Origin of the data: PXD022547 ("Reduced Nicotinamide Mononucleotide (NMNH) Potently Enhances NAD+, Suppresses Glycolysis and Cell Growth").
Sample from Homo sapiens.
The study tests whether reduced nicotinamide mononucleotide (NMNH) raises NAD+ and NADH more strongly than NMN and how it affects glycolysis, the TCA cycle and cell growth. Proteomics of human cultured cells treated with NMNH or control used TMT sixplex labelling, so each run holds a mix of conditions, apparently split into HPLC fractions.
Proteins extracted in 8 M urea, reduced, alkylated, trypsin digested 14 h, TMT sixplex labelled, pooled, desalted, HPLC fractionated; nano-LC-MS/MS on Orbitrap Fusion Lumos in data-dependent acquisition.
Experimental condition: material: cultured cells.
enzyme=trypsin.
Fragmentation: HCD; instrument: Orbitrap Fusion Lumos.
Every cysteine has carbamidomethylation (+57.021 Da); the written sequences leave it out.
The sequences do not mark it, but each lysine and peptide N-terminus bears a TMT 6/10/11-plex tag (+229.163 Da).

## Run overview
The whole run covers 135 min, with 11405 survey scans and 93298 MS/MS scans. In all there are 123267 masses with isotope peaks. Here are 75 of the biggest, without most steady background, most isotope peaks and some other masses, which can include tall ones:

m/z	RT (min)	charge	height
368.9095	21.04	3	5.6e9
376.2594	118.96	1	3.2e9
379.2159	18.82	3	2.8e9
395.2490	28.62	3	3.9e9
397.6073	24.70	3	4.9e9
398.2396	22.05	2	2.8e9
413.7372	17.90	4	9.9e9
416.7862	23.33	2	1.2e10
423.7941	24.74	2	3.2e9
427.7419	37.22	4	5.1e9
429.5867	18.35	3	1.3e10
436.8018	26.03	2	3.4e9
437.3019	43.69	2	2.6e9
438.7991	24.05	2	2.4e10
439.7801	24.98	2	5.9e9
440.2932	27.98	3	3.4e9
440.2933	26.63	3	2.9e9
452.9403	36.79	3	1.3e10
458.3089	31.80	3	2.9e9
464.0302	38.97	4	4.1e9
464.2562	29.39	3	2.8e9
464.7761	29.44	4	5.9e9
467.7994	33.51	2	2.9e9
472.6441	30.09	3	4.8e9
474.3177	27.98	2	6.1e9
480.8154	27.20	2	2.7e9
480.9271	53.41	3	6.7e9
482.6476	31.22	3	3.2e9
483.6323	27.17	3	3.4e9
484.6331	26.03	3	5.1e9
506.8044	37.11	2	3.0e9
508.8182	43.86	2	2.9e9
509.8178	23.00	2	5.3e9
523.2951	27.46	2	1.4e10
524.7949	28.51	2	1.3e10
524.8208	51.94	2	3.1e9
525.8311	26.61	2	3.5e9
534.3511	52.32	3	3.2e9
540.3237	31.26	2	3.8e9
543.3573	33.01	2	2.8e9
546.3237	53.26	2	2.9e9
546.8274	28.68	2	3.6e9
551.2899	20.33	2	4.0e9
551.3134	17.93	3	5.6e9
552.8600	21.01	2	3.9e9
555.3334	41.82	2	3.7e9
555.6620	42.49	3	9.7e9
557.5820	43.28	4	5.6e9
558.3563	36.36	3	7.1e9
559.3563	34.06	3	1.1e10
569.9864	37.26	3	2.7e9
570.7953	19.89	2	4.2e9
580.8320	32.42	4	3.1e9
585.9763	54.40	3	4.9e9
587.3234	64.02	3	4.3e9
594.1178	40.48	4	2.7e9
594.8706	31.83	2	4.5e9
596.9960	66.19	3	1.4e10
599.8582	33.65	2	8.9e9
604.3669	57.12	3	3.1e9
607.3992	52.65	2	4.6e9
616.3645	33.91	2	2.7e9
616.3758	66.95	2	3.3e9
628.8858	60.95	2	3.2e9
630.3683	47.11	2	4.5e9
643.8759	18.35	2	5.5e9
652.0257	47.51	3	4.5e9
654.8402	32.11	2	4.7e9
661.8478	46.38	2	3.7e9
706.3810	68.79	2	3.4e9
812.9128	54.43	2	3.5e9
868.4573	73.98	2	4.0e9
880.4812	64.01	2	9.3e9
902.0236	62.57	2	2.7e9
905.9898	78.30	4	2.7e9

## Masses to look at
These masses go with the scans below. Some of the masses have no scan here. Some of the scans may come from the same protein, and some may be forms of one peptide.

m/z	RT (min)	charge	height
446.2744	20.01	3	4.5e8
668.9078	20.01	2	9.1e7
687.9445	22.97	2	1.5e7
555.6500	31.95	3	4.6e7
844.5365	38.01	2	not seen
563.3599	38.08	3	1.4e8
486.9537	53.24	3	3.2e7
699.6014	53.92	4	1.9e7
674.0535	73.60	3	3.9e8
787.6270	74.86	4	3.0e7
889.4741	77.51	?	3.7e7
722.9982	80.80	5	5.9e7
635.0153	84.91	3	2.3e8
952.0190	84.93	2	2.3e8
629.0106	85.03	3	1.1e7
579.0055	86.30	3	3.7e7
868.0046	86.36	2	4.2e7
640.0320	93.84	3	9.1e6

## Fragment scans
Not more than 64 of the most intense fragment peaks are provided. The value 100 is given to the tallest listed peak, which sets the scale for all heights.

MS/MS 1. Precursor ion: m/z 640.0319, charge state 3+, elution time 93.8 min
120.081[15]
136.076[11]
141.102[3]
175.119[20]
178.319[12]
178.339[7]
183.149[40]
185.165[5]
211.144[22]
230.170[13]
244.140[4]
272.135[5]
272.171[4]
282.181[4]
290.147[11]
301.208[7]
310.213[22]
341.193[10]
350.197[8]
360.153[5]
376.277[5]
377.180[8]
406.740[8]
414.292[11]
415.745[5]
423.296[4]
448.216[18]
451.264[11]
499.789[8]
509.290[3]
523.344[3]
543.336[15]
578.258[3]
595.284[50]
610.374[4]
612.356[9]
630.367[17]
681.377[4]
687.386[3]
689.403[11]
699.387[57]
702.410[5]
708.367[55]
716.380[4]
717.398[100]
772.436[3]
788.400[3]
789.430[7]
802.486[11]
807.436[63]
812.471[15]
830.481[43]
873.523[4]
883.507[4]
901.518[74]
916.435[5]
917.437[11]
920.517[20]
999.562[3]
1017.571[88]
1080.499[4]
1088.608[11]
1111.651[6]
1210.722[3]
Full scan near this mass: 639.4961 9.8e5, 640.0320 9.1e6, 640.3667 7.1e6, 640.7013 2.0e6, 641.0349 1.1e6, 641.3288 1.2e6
Peaks accounted for:
Imm-F 120.081
y1 175.119
int PI-CO 183.149
int PI 211.144
tag ion 230.170
y2-H2O 272.135
int IAP 282.181
y2 290.147
b1 301.208
int PIV 310.213
y3-NH3 360.153
y3 377.180
b2 414.292
int PIVI 423.296
y4 448.216
y9 2+ 509.290
b3 543.336
y5-NH3 578.258
y5 595.284
b4-H2O 612.356
b4 630.367
a5 689.403
b5-H2O 699.387
y6 708.367
b5 717.398
y7-H2O 789.430
a6 802.486
y7 807.436
b6-H2O 812.471
b6 830.481
a7 873.523
b7-H2O 883.507
b7 901.518
y8 920.517
y9-H2O 999.562
y9 1017.571
y10 1088.608
b9 1111.651
b10 1210.722
Top hit: ALESSIAPIVIFASN(+0.98)R
Confidence: 0.95
Protein: RuvB-like 1 (RUVBL1, Q9Y265)

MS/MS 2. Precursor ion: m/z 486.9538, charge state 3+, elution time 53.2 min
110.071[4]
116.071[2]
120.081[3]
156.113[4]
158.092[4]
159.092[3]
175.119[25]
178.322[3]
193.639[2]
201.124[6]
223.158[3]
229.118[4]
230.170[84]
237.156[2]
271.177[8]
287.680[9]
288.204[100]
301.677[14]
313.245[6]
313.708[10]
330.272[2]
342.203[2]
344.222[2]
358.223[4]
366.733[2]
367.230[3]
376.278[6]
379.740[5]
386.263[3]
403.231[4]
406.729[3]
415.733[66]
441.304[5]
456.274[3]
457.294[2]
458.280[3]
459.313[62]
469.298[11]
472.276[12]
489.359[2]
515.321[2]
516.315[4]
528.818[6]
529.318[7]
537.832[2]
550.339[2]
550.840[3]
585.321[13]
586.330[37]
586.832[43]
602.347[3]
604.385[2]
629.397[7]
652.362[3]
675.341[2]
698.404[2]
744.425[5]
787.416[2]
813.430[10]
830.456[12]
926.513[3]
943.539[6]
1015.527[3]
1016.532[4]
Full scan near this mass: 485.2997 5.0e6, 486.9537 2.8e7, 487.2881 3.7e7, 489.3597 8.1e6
Peaks accounted for:
y1-NH3 158.092
y1 175.119
b1 2+ 193.639
int ID-CO 201.124
int ID 229.118
tag ion 230.170
b2 2+ 237.156
y2-NH3 271.177
y2 288.204
b3 2+ 301.677
int IDL 342.203
b4 2+ 358.223
y3 403.231
b5-H2O 2+ 406.729
b5 2+ 415.733
b2-NH3 456.274
b6 2+ 472.276
y4 516.315
b7 2+ 528.818
b7 2+ isotope 529.318
b3-NH3 585.321
b8 2+ 586.330
b8 2+ isotope 586.832
b3 602.347
y5 629.397
b4-NH3 698.404
y6 744.425
b5-NH3 813.430
b5 830.456
b6-NH3 926.513
b6 943.539
Top hit: RSEIDLLDIR
Confidence: 0.99
Protein: Annexin A3 (ANXA3, P12429)

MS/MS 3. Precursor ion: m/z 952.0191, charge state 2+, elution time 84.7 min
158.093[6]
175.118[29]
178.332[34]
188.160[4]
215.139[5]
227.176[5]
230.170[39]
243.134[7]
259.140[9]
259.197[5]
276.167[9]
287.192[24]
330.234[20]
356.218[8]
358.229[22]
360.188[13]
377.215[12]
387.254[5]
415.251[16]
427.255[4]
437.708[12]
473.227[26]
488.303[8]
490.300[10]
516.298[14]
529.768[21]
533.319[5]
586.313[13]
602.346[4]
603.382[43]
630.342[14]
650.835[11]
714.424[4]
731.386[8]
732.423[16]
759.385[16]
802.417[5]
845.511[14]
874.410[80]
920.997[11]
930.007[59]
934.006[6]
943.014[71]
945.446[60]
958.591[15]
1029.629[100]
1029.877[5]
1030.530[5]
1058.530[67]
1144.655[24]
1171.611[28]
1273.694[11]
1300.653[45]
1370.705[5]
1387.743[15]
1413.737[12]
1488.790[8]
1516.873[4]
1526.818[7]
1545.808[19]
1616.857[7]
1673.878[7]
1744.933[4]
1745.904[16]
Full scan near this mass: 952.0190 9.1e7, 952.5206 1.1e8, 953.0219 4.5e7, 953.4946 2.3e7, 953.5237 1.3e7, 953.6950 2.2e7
Peaks accounted for:
y1-NH3 158.093
y1 175.118
int LT 215.139
int LI 227.176
tag ion 230.170
int IE 243.134
y2-NH3 259.140
a1 259.197
y2 276.167
b1 287.192
a2 330.234
int LIE 356.218
b2 358.229
y3-NH3 360.188
y3 377.215
a3 387.254
b3 415.251
int ALIE 427.255
a4 488.303
y4 490.300
b4 516.298
a5 602.346
y5 603.382
b5 630.342
a6 731.386
y6 732.423
b6 759.385
y7 845.511
b7 874.410
parent-H2O 2+ 943.014
b8 945.446
y8 958.591
y9 1029.629
a9 1030.530
b9 1058.530
y10 1144.655
b10 1171.611
y11 1273.694
b11 1300.653
y12-NH3 1370.705
y12 1387.743
b12 1413.737
y13 1488.790
b13 1526.818
y14 1545.808
y15 1616.857
Top hit: GAGTNEDALIEILTTR
Confidence: 0.99
Protein: Annexin A3 (ANXA3, P12429)

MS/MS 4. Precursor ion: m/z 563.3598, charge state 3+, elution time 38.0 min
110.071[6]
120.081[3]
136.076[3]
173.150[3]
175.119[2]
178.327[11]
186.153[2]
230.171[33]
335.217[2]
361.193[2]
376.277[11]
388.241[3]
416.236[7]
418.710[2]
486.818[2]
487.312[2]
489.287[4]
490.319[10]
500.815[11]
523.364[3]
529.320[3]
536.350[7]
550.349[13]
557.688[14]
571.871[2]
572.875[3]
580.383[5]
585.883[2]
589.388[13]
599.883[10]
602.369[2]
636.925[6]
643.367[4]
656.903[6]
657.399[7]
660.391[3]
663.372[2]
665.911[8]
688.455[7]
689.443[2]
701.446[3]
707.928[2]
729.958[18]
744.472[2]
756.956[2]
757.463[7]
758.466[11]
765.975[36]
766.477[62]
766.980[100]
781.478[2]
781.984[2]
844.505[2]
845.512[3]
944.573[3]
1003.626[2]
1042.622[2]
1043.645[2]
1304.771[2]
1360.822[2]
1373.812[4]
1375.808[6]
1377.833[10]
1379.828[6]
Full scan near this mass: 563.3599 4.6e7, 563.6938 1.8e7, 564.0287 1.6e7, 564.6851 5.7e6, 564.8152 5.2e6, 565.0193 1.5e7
Peaks accounted for:
tag ion 230.171
y1 376.277
a2 388.241
b2 416.236
y2 490.319
b5 2+ 500.815
y5 2+ 523.364
b3 529.320
b6 2+ 550.349
parent-NH3 3+ 557.688
y6-NH3 2+ 571.871
y6 2+ 580.383
y3 589.388
b7 2+ 599.883
y7 2+ 636.925
b4 643.367
b8 2+ 656.903
b8 2+ isotope 657.399
y4 688.455
y8 2+ 701.446
Top hit: GEINKVVNK
Confidence: 0.99
Protein: RuvB-like 1 (RUVBL1, Q9Y265)

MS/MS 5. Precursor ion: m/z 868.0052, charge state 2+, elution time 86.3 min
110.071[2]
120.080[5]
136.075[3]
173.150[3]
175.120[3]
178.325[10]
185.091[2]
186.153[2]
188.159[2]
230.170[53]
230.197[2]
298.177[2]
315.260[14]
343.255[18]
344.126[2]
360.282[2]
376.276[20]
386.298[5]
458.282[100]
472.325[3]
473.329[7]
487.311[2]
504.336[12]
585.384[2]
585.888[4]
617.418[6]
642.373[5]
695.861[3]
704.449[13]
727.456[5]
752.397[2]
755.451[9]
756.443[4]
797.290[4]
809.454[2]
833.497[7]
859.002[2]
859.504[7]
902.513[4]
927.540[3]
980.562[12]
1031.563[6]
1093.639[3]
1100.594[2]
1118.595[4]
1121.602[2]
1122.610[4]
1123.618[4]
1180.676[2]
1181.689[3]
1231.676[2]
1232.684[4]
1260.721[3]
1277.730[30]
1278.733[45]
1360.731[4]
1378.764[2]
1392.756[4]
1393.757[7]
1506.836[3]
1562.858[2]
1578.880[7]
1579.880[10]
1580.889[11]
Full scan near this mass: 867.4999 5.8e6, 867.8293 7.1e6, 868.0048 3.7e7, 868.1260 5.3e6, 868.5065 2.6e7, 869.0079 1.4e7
Peaks accounted for:
Imm-F 120.080
int PS 185.091
tag ion 230.170
int PSI 298.177
a1 315.260
b1 343.255
y1 376.276
b2 458.282
y2-NH3 487.311
y2 504.336
y3 617.418
b4 642.373
y4 704.449
a5 727.456
b5 755.451
y5 833.497
parent-H2O 2+ 859.002
b6 902.513
y6 980.562
b7 1031.563
y7 1093.639
b8-H2O 1100.594
b8 1118.595
y8 1180.676
y8 isotope 1181.689
b9 1231.676
y9 1277.730
y9 isotope 1278.733
y10 1392.756
Top hit: LDPSIFESLQK
Confidence: 0.99
Protein: RuvB-like 1 (RUVBL1, Q9Y265)

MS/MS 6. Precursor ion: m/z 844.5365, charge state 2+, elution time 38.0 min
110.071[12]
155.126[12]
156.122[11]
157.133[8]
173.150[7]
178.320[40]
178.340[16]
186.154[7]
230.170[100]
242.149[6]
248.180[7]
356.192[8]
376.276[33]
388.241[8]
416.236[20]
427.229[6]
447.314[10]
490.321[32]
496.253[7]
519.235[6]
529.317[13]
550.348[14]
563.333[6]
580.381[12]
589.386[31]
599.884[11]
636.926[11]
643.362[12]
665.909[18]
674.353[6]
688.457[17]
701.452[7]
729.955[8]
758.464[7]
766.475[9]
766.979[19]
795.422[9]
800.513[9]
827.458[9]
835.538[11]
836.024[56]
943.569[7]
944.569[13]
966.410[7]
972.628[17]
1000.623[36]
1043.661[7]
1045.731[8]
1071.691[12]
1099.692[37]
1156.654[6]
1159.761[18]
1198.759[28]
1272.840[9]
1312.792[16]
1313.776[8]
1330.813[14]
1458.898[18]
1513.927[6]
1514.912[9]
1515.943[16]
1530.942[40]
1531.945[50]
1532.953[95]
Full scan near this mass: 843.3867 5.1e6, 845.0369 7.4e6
The same neutral mass as scan 4, in a different charge state and at about the same time. The peaks in common include scan 4's b7 2+, y1, y2, y3, y4, y6 2+, y7 2+ and y8 2+.
Peaks accounted for:
tag ion 230.170
y1 376.276
a2 388.241
b2 416.236
y2 490.321
b3 529.317
b6 2+ 550.348
y6 2+ 580.381
y3 589.386
b7 2+ 599.884
y7 2+ 636.926
b4 643.362
y4 688.457
y8 2+ 701.452
parent-H2O 2+ 835.538
parent-NH3 2+ 836.024
a5 972.628
b5 1000.623
a6 1071.691
b6 1099.692
y6 1159.761
b7 1198.759
y7 1272.840
b8 1312.792
Top hit: GEINKVVNK
Confidence: 0.99
Protein: RuvB-like 1 (RUVBL1, Q9Y265)

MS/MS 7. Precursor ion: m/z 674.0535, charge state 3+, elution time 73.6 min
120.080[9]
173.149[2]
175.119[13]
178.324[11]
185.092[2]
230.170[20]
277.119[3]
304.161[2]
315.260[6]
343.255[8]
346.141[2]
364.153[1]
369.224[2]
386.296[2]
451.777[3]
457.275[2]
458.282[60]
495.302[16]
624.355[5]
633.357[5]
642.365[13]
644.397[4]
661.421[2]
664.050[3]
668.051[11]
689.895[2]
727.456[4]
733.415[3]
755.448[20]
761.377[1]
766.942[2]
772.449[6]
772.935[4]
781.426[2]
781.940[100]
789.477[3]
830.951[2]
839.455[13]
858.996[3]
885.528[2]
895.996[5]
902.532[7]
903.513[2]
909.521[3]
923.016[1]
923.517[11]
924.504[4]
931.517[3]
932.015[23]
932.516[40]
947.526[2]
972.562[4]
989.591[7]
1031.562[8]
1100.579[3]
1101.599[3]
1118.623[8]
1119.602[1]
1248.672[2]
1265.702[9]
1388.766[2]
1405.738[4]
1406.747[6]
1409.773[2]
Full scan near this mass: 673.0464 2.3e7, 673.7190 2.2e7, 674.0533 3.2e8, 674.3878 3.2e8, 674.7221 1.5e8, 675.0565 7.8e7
Against scan 5, the neutral mass is about 285.14 Da heavier. Recurring here: that scan's b1, b2, b4, b5, b6 and b7. Moved by the same mass: scan 5's y1 to 661.421 (y3 here), y2 to 789.477 (y4 here), y4 to 989.591 (y6 here), y5 to 1118.623 (y7 here), y6 to 1265.702 (y8 here).
Peaks accounted for:
Imm-F 120.080
y1 175.119
int PS 185.092
tag ion 230.170
int FE 277.119
y2 304.161
a1 315.260
b1 343.255
y5 2+ 451.777
b2 458.282
y6 2+ 495.302
b4-H2O 624.355
y8 2+ 633.357
b4 642.365
y3-NH3 644.397
y3 661.421
parent-H2O 3+ 668.051
y9 2+ 689.895
a5 727.456
y10 2+ 733.415
b5 755.448
y4-NH3 772.449
y11-H2O 2+ 772.935
y11 2+ 781.940
y4 789.477
y12-NH3 2+ 830.951
y12 2+ 839.455
b11 2+ 858.996
y5-NH3 885.528
b6 902.532
b12 2+ 923.517
y6-NH3 972.562
y6 989.591
b7 1031.562
b8-H2O 1100.579
y7-NH3 1101.599
y7 1118.623
y8-NH3 1248.672
y8 1265.702
Top hit: LDPSIFESLQKER
Confidence: 0.99
Protein: RuvB-like 1 (RUVBL1, Q9Y265)

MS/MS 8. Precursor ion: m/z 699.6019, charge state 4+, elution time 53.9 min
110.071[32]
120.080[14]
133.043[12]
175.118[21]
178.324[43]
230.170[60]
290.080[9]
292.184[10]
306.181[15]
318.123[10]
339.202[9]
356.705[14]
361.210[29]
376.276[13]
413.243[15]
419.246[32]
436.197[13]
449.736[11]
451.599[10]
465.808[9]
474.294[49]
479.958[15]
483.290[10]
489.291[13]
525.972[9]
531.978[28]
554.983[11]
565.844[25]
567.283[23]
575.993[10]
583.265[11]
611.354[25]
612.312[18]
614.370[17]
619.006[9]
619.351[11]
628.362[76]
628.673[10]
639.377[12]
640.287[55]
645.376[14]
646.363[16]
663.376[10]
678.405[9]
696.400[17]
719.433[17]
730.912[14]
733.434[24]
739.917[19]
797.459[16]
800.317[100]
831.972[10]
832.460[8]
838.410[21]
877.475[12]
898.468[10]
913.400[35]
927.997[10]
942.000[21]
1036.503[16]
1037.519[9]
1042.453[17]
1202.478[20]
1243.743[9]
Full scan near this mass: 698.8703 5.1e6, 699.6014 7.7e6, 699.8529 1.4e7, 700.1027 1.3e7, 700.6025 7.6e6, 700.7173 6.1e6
Peaks accounted for:
Imm-H 110.071
Imm-F 120.080
Imm-C(cam) 133.043
y1 175.118
tag ion 230.170
int CE 290.080
b3 2+ 306.181
y2-NH3 318.123
int PLQ 339.202
b4 2+ 356.705
b1 361.210
b7 3+ 419.246
y3 436.197
b6 2+ 449.736
b8 3+ 451.599
b2 474.294
b9 3+ 489.291
b10 3+ 531.978
y4 583.265
b3 611.354
b7 2+ 628.362
y5 640.287
int TGEK 645.376
b9 2+ 733.434
b10 2+ 797.459
y6 800.317
b11 2+ 877.475
b6 898.468
y7 913.400
b12 2+ 942.000
y8 1042.453
y9 1202.478
Top hit: MIHTGEKPLQCEICGFTCR
Confidence: 0.99
Protein: E3 ubiquitin-protein ligase ZFP91 (ZFP91, Q96JP5)

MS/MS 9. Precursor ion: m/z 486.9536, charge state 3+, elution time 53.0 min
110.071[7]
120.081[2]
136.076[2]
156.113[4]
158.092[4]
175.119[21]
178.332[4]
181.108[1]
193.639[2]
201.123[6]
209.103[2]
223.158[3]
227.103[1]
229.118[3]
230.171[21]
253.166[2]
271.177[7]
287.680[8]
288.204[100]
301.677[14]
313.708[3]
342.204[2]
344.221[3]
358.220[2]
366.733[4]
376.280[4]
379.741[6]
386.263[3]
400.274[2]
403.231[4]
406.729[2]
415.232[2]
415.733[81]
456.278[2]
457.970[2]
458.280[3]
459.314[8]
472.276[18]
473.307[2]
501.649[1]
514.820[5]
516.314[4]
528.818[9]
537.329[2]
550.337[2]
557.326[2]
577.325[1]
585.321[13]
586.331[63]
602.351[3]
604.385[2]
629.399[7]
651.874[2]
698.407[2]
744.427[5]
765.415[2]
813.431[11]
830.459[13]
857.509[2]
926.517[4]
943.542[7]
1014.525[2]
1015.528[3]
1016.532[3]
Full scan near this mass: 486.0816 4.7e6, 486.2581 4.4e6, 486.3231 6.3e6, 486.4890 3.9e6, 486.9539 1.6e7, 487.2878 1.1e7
The same precursor as scan 2 and at about the same time. Shared peaks include scan 2's b7 2+, b8 2+, y1, y2, y3, y4, y5 and y6.
Peaks accounted for:
y1-NH3 158.092
y1 175.119
b1 2+ 193.639
int ID-CO 201.123
int ID 229.118
tag ion 230.171
y2-NH3 271.177
y2 288.204
b3 2+ 301.677
int IDL 342.204
b4 2+ 358.220
y3 403.231
b5-H2O 2+ 406.729
b5 2+ 415.733
b2-NH3 456.278
b6 2+ 472.276
b2 473.307
y4 516.314
b7 2+ 528.818
b8-H2O 2+ 577.325
b3-NH3 585.321
b8 2+ 586.331
b3 602.351
y5 629.399
b4-NH3 698.407
y6 744.427
b5-NH3 813.431
b5 830.459
y7 857.509
b6-NH3 926.517
b6 943.542
Top hit: RSEIDLLDIR
Confidence: 0.99
Protein: Annexin A3 (ANXA3, P12429)

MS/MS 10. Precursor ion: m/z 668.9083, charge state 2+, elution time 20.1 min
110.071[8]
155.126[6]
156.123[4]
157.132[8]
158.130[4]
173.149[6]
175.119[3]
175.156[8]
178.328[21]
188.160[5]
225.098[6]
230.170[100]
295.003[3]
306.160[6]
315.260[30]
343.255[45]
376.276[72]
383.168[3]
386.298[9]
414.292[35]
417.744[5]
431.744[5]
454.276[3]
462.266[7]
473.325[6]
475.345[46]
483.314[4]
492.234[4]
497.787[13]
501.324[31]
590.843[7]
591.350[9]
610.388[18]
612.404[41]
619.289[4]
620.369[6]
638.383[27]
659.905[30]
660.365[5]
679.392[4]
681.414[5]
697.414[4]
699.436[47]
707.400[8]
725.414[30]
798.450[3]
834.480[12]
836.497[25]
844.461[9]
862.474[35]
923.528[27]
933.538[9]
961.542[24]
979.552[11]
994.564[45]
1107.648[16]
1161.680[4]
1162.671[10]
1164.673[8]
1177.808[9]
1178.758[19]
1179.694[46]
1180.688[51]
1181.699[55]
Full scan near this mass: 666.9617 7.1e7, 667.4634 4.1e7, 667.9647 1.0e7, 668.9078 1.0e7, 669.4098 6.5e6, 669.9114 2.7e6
Peaks accounted for:
Imm-H 110.071
int SH 225.098
tag ion 230.170
a1 315.260
b1 343.255
y1 376.276
int ASHS 383.168
a2 386.298
b2 414.292
b6 2+ 431.744
y6 2+ 462.266
a3 473.325
y2 475.345
b3-H2O 483.314
y7 2+ 497.787
b3 501.324
a4 610.388
y3 612.404
b4-H2O 620.369
b4 638.383
parent-H2O 2+ 659.905
y4 699.436
b5-H2O 707.400
b5 725.414
a6 834.480
y5 836.497
b6-H2O 844.461
b6 862.474
y6 923.528
b7 961.542
y7 994.564
Top hit: IASHSHVK
Confidence: 0.99
Protein: RuvB-like 1 (RUVBL1, Q9Y265)

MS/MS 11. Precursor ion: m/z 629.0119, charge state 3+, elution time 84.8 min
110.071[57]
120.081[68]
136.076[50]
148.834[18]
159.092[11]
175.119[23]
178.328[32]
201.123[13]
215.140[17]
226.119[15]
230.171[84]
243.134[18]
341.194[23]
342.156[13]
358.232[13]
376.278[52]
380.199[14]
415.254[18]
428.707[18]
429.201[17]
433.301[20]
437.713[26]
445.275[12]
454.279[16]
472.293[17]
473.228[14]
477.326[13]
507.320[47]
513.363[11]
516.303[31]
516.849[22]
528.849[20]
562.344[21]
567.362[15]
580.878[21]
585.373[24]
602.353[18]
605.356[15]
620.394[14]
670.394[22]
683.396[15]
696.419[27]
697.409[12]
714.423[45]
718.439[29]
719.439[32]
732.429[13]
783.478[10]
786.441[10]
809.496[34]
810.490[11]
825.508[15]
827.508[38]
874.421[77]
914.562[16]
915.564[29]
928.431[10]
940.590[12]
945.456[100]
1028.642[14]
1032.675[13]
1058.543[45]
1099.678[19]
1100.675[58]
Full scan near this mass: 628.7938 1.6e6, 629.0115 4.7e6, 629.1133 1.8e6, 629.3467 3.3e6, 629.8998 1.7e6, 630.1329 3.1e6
Peaks accounted for:
y1 175.119
tag ion 230.171
y3-H2O 341.194
b2 358.232
b3 415.254
int EDAL 429.201
y4-H2O 454.279
y4 472.293
b4 516.303
y5-H2O 567.362
y5 585.373
y6 714.423
y7-H2O 809.496
y7 827.508
b7 874.421
b8-NH3 928.431
y8 940.590
b8 945.456
b9 1058.543
Top hit: GAGTNEDALIEILT(-18.01)TR
Confidence: 0.45
Competing matches: GAGTNEDALIEILTT(-18.01)R, probability 0.45
The doubt is over which residue is modified.
Protein: Annexin A3 (ANXA3, P12429)

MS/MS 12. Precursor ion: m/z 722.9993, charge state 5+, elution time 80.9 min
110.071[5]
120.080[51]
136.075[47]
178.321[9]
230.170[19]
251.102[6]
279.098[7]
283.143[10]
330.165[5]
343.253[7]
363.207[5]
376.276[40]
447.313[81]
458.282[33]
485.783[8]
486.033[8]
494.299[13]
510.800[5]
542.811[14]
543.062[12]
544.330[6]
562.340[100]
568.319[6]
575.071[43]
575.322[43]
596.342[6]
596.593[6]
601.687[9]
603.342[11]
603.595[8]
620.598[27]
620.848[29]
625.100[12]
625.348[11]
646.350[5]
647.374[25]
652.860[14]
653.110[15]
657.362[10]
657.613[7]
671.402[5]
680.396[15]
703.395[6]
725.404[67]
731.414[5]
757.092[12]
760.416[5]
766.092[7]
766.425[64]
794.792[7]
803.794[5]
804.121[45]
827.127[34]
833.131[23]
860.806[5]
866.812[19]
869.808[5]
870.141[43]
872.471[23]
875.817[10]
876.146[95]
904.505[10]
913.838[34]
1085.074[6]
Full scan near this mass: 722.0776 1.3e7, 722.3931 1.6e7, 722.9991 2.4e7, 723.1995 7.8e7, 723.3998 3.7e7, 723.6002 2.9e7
Peaks accounted for:
Imm-H 110.071
Imm-F 120.080
Imm-Y 136.075
tag ion 230.170
int YD-CO 251.102
int YD 279.098
int SIE 330.165
b1 343.253
y4 2+ 363.207
y1 376.276
y2 447.313
b2 458.282
b5-NH3 2+ 485.783
b5 2+ 494.299
y3-H2O 544.330
y3 562.340
b10 3+ 601.687
b11 3+ 647.374
b12 3+ 680.396
y4 725.404
b14 3+ 766.425
b15 3+ 804.121
b16 3+ 833.131
y5 872.471
b17 3+ 876.146
b18 3+ 913.838
Top hit: IN(+0.98)GKDSIEKEHVEEISELFYDAK
Confidence: 0.98
Protein: RuvB-like 1 (RUVBL1, Q9Y265)

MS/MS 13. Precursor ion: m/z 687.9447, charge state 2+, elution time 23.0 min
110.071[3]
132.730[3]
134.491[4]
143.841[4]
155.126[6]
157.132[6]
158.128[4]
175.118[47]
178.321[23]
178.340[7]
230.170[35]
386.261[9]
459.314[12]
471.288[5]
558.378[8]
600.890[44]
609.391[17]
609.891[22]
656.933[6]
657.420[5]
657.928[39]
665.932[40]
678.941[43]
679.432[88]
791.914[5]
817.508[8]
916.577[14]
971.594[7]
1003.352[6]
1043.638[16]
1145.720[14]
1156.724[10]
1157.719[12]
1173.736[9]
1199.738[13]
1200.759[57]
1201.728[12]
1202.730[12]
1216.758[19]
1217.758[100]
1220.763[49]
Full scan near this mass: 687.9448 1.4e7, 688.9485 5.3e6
Peaks accounted for: none
Top hit: unassigned

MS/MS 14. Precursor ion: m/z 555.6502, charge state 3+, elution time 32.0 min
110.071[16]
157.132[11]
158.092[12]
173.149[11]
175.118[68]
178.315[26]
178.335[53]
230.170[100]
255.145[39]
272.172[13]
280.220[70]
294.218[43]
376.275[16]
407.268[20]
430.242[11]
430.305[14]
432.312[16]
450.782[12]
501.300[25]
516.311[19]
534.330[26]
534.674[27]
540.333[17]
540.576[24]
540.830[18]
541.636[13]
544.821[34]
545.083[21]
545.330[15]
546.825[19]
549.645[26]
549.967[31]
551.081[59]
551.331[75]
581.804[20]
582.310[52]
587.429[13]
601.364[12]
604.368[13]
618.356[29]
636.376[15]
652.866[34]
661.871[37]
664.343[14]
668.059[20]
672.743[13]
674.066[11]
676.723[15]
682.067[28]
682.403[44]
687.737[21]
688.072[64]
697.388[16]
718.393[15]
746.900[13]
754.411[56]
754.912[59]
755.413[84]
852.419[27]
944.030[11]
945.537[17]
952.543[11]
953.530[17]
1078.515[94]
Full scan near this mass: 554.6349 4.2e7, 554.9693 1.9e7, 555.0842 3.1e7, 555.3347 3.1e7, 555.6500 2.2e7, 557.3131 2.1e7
Peaks accounted for:
y1-NH3 158.092
y1 175.118
tag ion 230.170
y2-NH3 255.145
y2 272.172
b1 2+ 294.218
b3 2+ 407.268
y4 430.242
b4 2+ 450.782
b5 2+ 501.300
b6 2+ 544.821
parent-H2O 3+ 549.645
b1 587.429
b7 2+ 618.356
b8-H2O 2+ 652.866
b8 2+ 661.871
y6 664.343
b9 2+ 697.388
y8 852.419
y10 1078.515
Top hit: KPESTSFSAPR
Confidence: 0.99
Protein: HAUS augmin-like complex subunit 8 (HAUS8, Q9BT25)

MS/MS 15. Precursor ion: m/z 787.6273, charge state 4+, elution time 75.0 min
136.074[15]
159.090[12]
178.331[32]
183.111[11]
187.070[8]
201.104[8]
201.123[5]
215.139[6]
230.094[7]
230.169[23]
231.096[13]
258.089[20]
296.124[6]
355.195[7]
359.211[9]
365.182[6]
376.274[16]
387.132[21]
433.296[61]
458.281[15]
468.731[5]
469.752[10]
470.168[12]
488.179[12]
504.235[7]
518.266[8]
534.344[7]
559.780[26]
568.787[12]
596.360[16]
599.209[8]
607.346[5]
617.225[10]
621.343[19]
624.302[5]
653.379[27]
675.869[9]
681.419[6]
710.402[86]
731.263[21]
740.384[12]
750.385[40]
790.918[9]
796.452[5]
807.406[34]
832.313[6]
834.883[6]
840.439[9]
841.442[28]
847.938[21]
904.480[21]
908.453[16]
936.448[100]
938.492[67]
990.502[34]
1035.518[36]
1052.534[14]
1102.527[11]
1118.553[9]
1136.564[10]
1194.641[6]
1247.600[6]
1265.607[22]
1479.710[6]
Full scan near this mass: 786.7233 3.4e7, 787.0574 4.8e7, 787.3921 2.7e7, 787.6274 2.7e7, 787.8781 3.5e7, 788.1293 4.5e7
Peaks accounted for:
Imm-Y 136.074
int VT-H2O 183.111
int EG 187.070
int VT 201.123
int LT 215.139
int PC-CO 230.094
tag ion 230.169
int TE 231.096
int PC 258.089
b1 359.211
y1 376.274
int PCE 387.132
y2 433.296
b2 458.281
y7 2+ 469.752
int TPCE 488.179
y3 596.360
int PCETE 617.225
b3 621.343
y4 653.379
y5 710.402
int PCETEN 731.263
b4 750.385
b5 807.406
y13 2+ 834.883
y6 841.442
a6 908.453
b6 936.448
y7 938.492
b7 1035.518
y8 1052.534
b8-H2O 1118.553
b8 1136.564
b9-H2O 1247.600
b9 1265.607
Top hit: EVYEGEVTELTPCETENPMGGYGK
Confidence: 0.99
Protein: RuvB-like 1 (RUVBL1, Q9Y265)

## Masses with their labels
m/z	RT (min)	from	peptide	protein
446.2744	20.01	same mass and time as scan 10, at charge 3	IASHSHVK	RUVBL1
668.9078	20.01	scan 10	IASHSHVK	RUVBL1
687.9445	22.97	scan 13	no label	-
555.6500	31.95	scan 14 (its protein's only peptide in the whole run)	KPESTSFSAPR	HAUS8 (rests on one peptide)
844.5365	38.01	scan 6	GEINKVVNK	RUVBL1
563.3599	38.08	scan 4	GEINKVVNK	RUVBL1
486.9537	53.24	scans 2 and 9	RSEIDLLDIR	ANXA3
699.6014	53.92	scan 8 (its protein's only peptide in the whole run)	MIHTGEKPLQCEICGFTCR	ZFP91 (rests on one peptide)
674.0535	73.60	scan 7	LDPSIFESLQKER	RUVBL1
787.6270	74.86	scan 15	EVYEGEVTELTPCETENPMGGYGK	RUVBL1
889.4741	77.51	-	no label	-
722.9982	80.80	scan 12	IN(+0.98)GKDSIEKEHVEEISELFYDAK	RUVBL1
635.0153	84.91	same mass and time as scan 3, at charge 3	GAGTNEDALIEILTTR	ANXA3
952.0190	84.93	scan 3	GAGTNEDALIEILTTR	ANXA3
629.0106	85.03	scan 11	GAGTNEDALIEILT(-18.01)TR (site uncertain)	ANXA3
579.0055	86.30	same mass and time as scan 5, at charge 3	LDPSIFESLQK	RUVBL1
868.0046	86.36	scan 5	LDPSIFESLQK	RUVBL1
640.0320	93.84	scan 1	ALESSIAPIVIFASN(+0.98)R	RUVBL1

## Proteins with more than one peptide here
- Scans 1, 4, 5, 6, 7, 10, 12 and 15: 7 peptides of RuvB-like 1 (RUVBL1, Q9Y265). These scans cover residues 15-22, 129-152, 172-184, 277-285, 318-333 and 419-441 of its 456 residues.
- Scans 2, 3, 9 and 11: 2 peptides of Annexin A3 (ANXA3, P12429). These scans cover residues 105-120 and 279-288 of its 323 residues.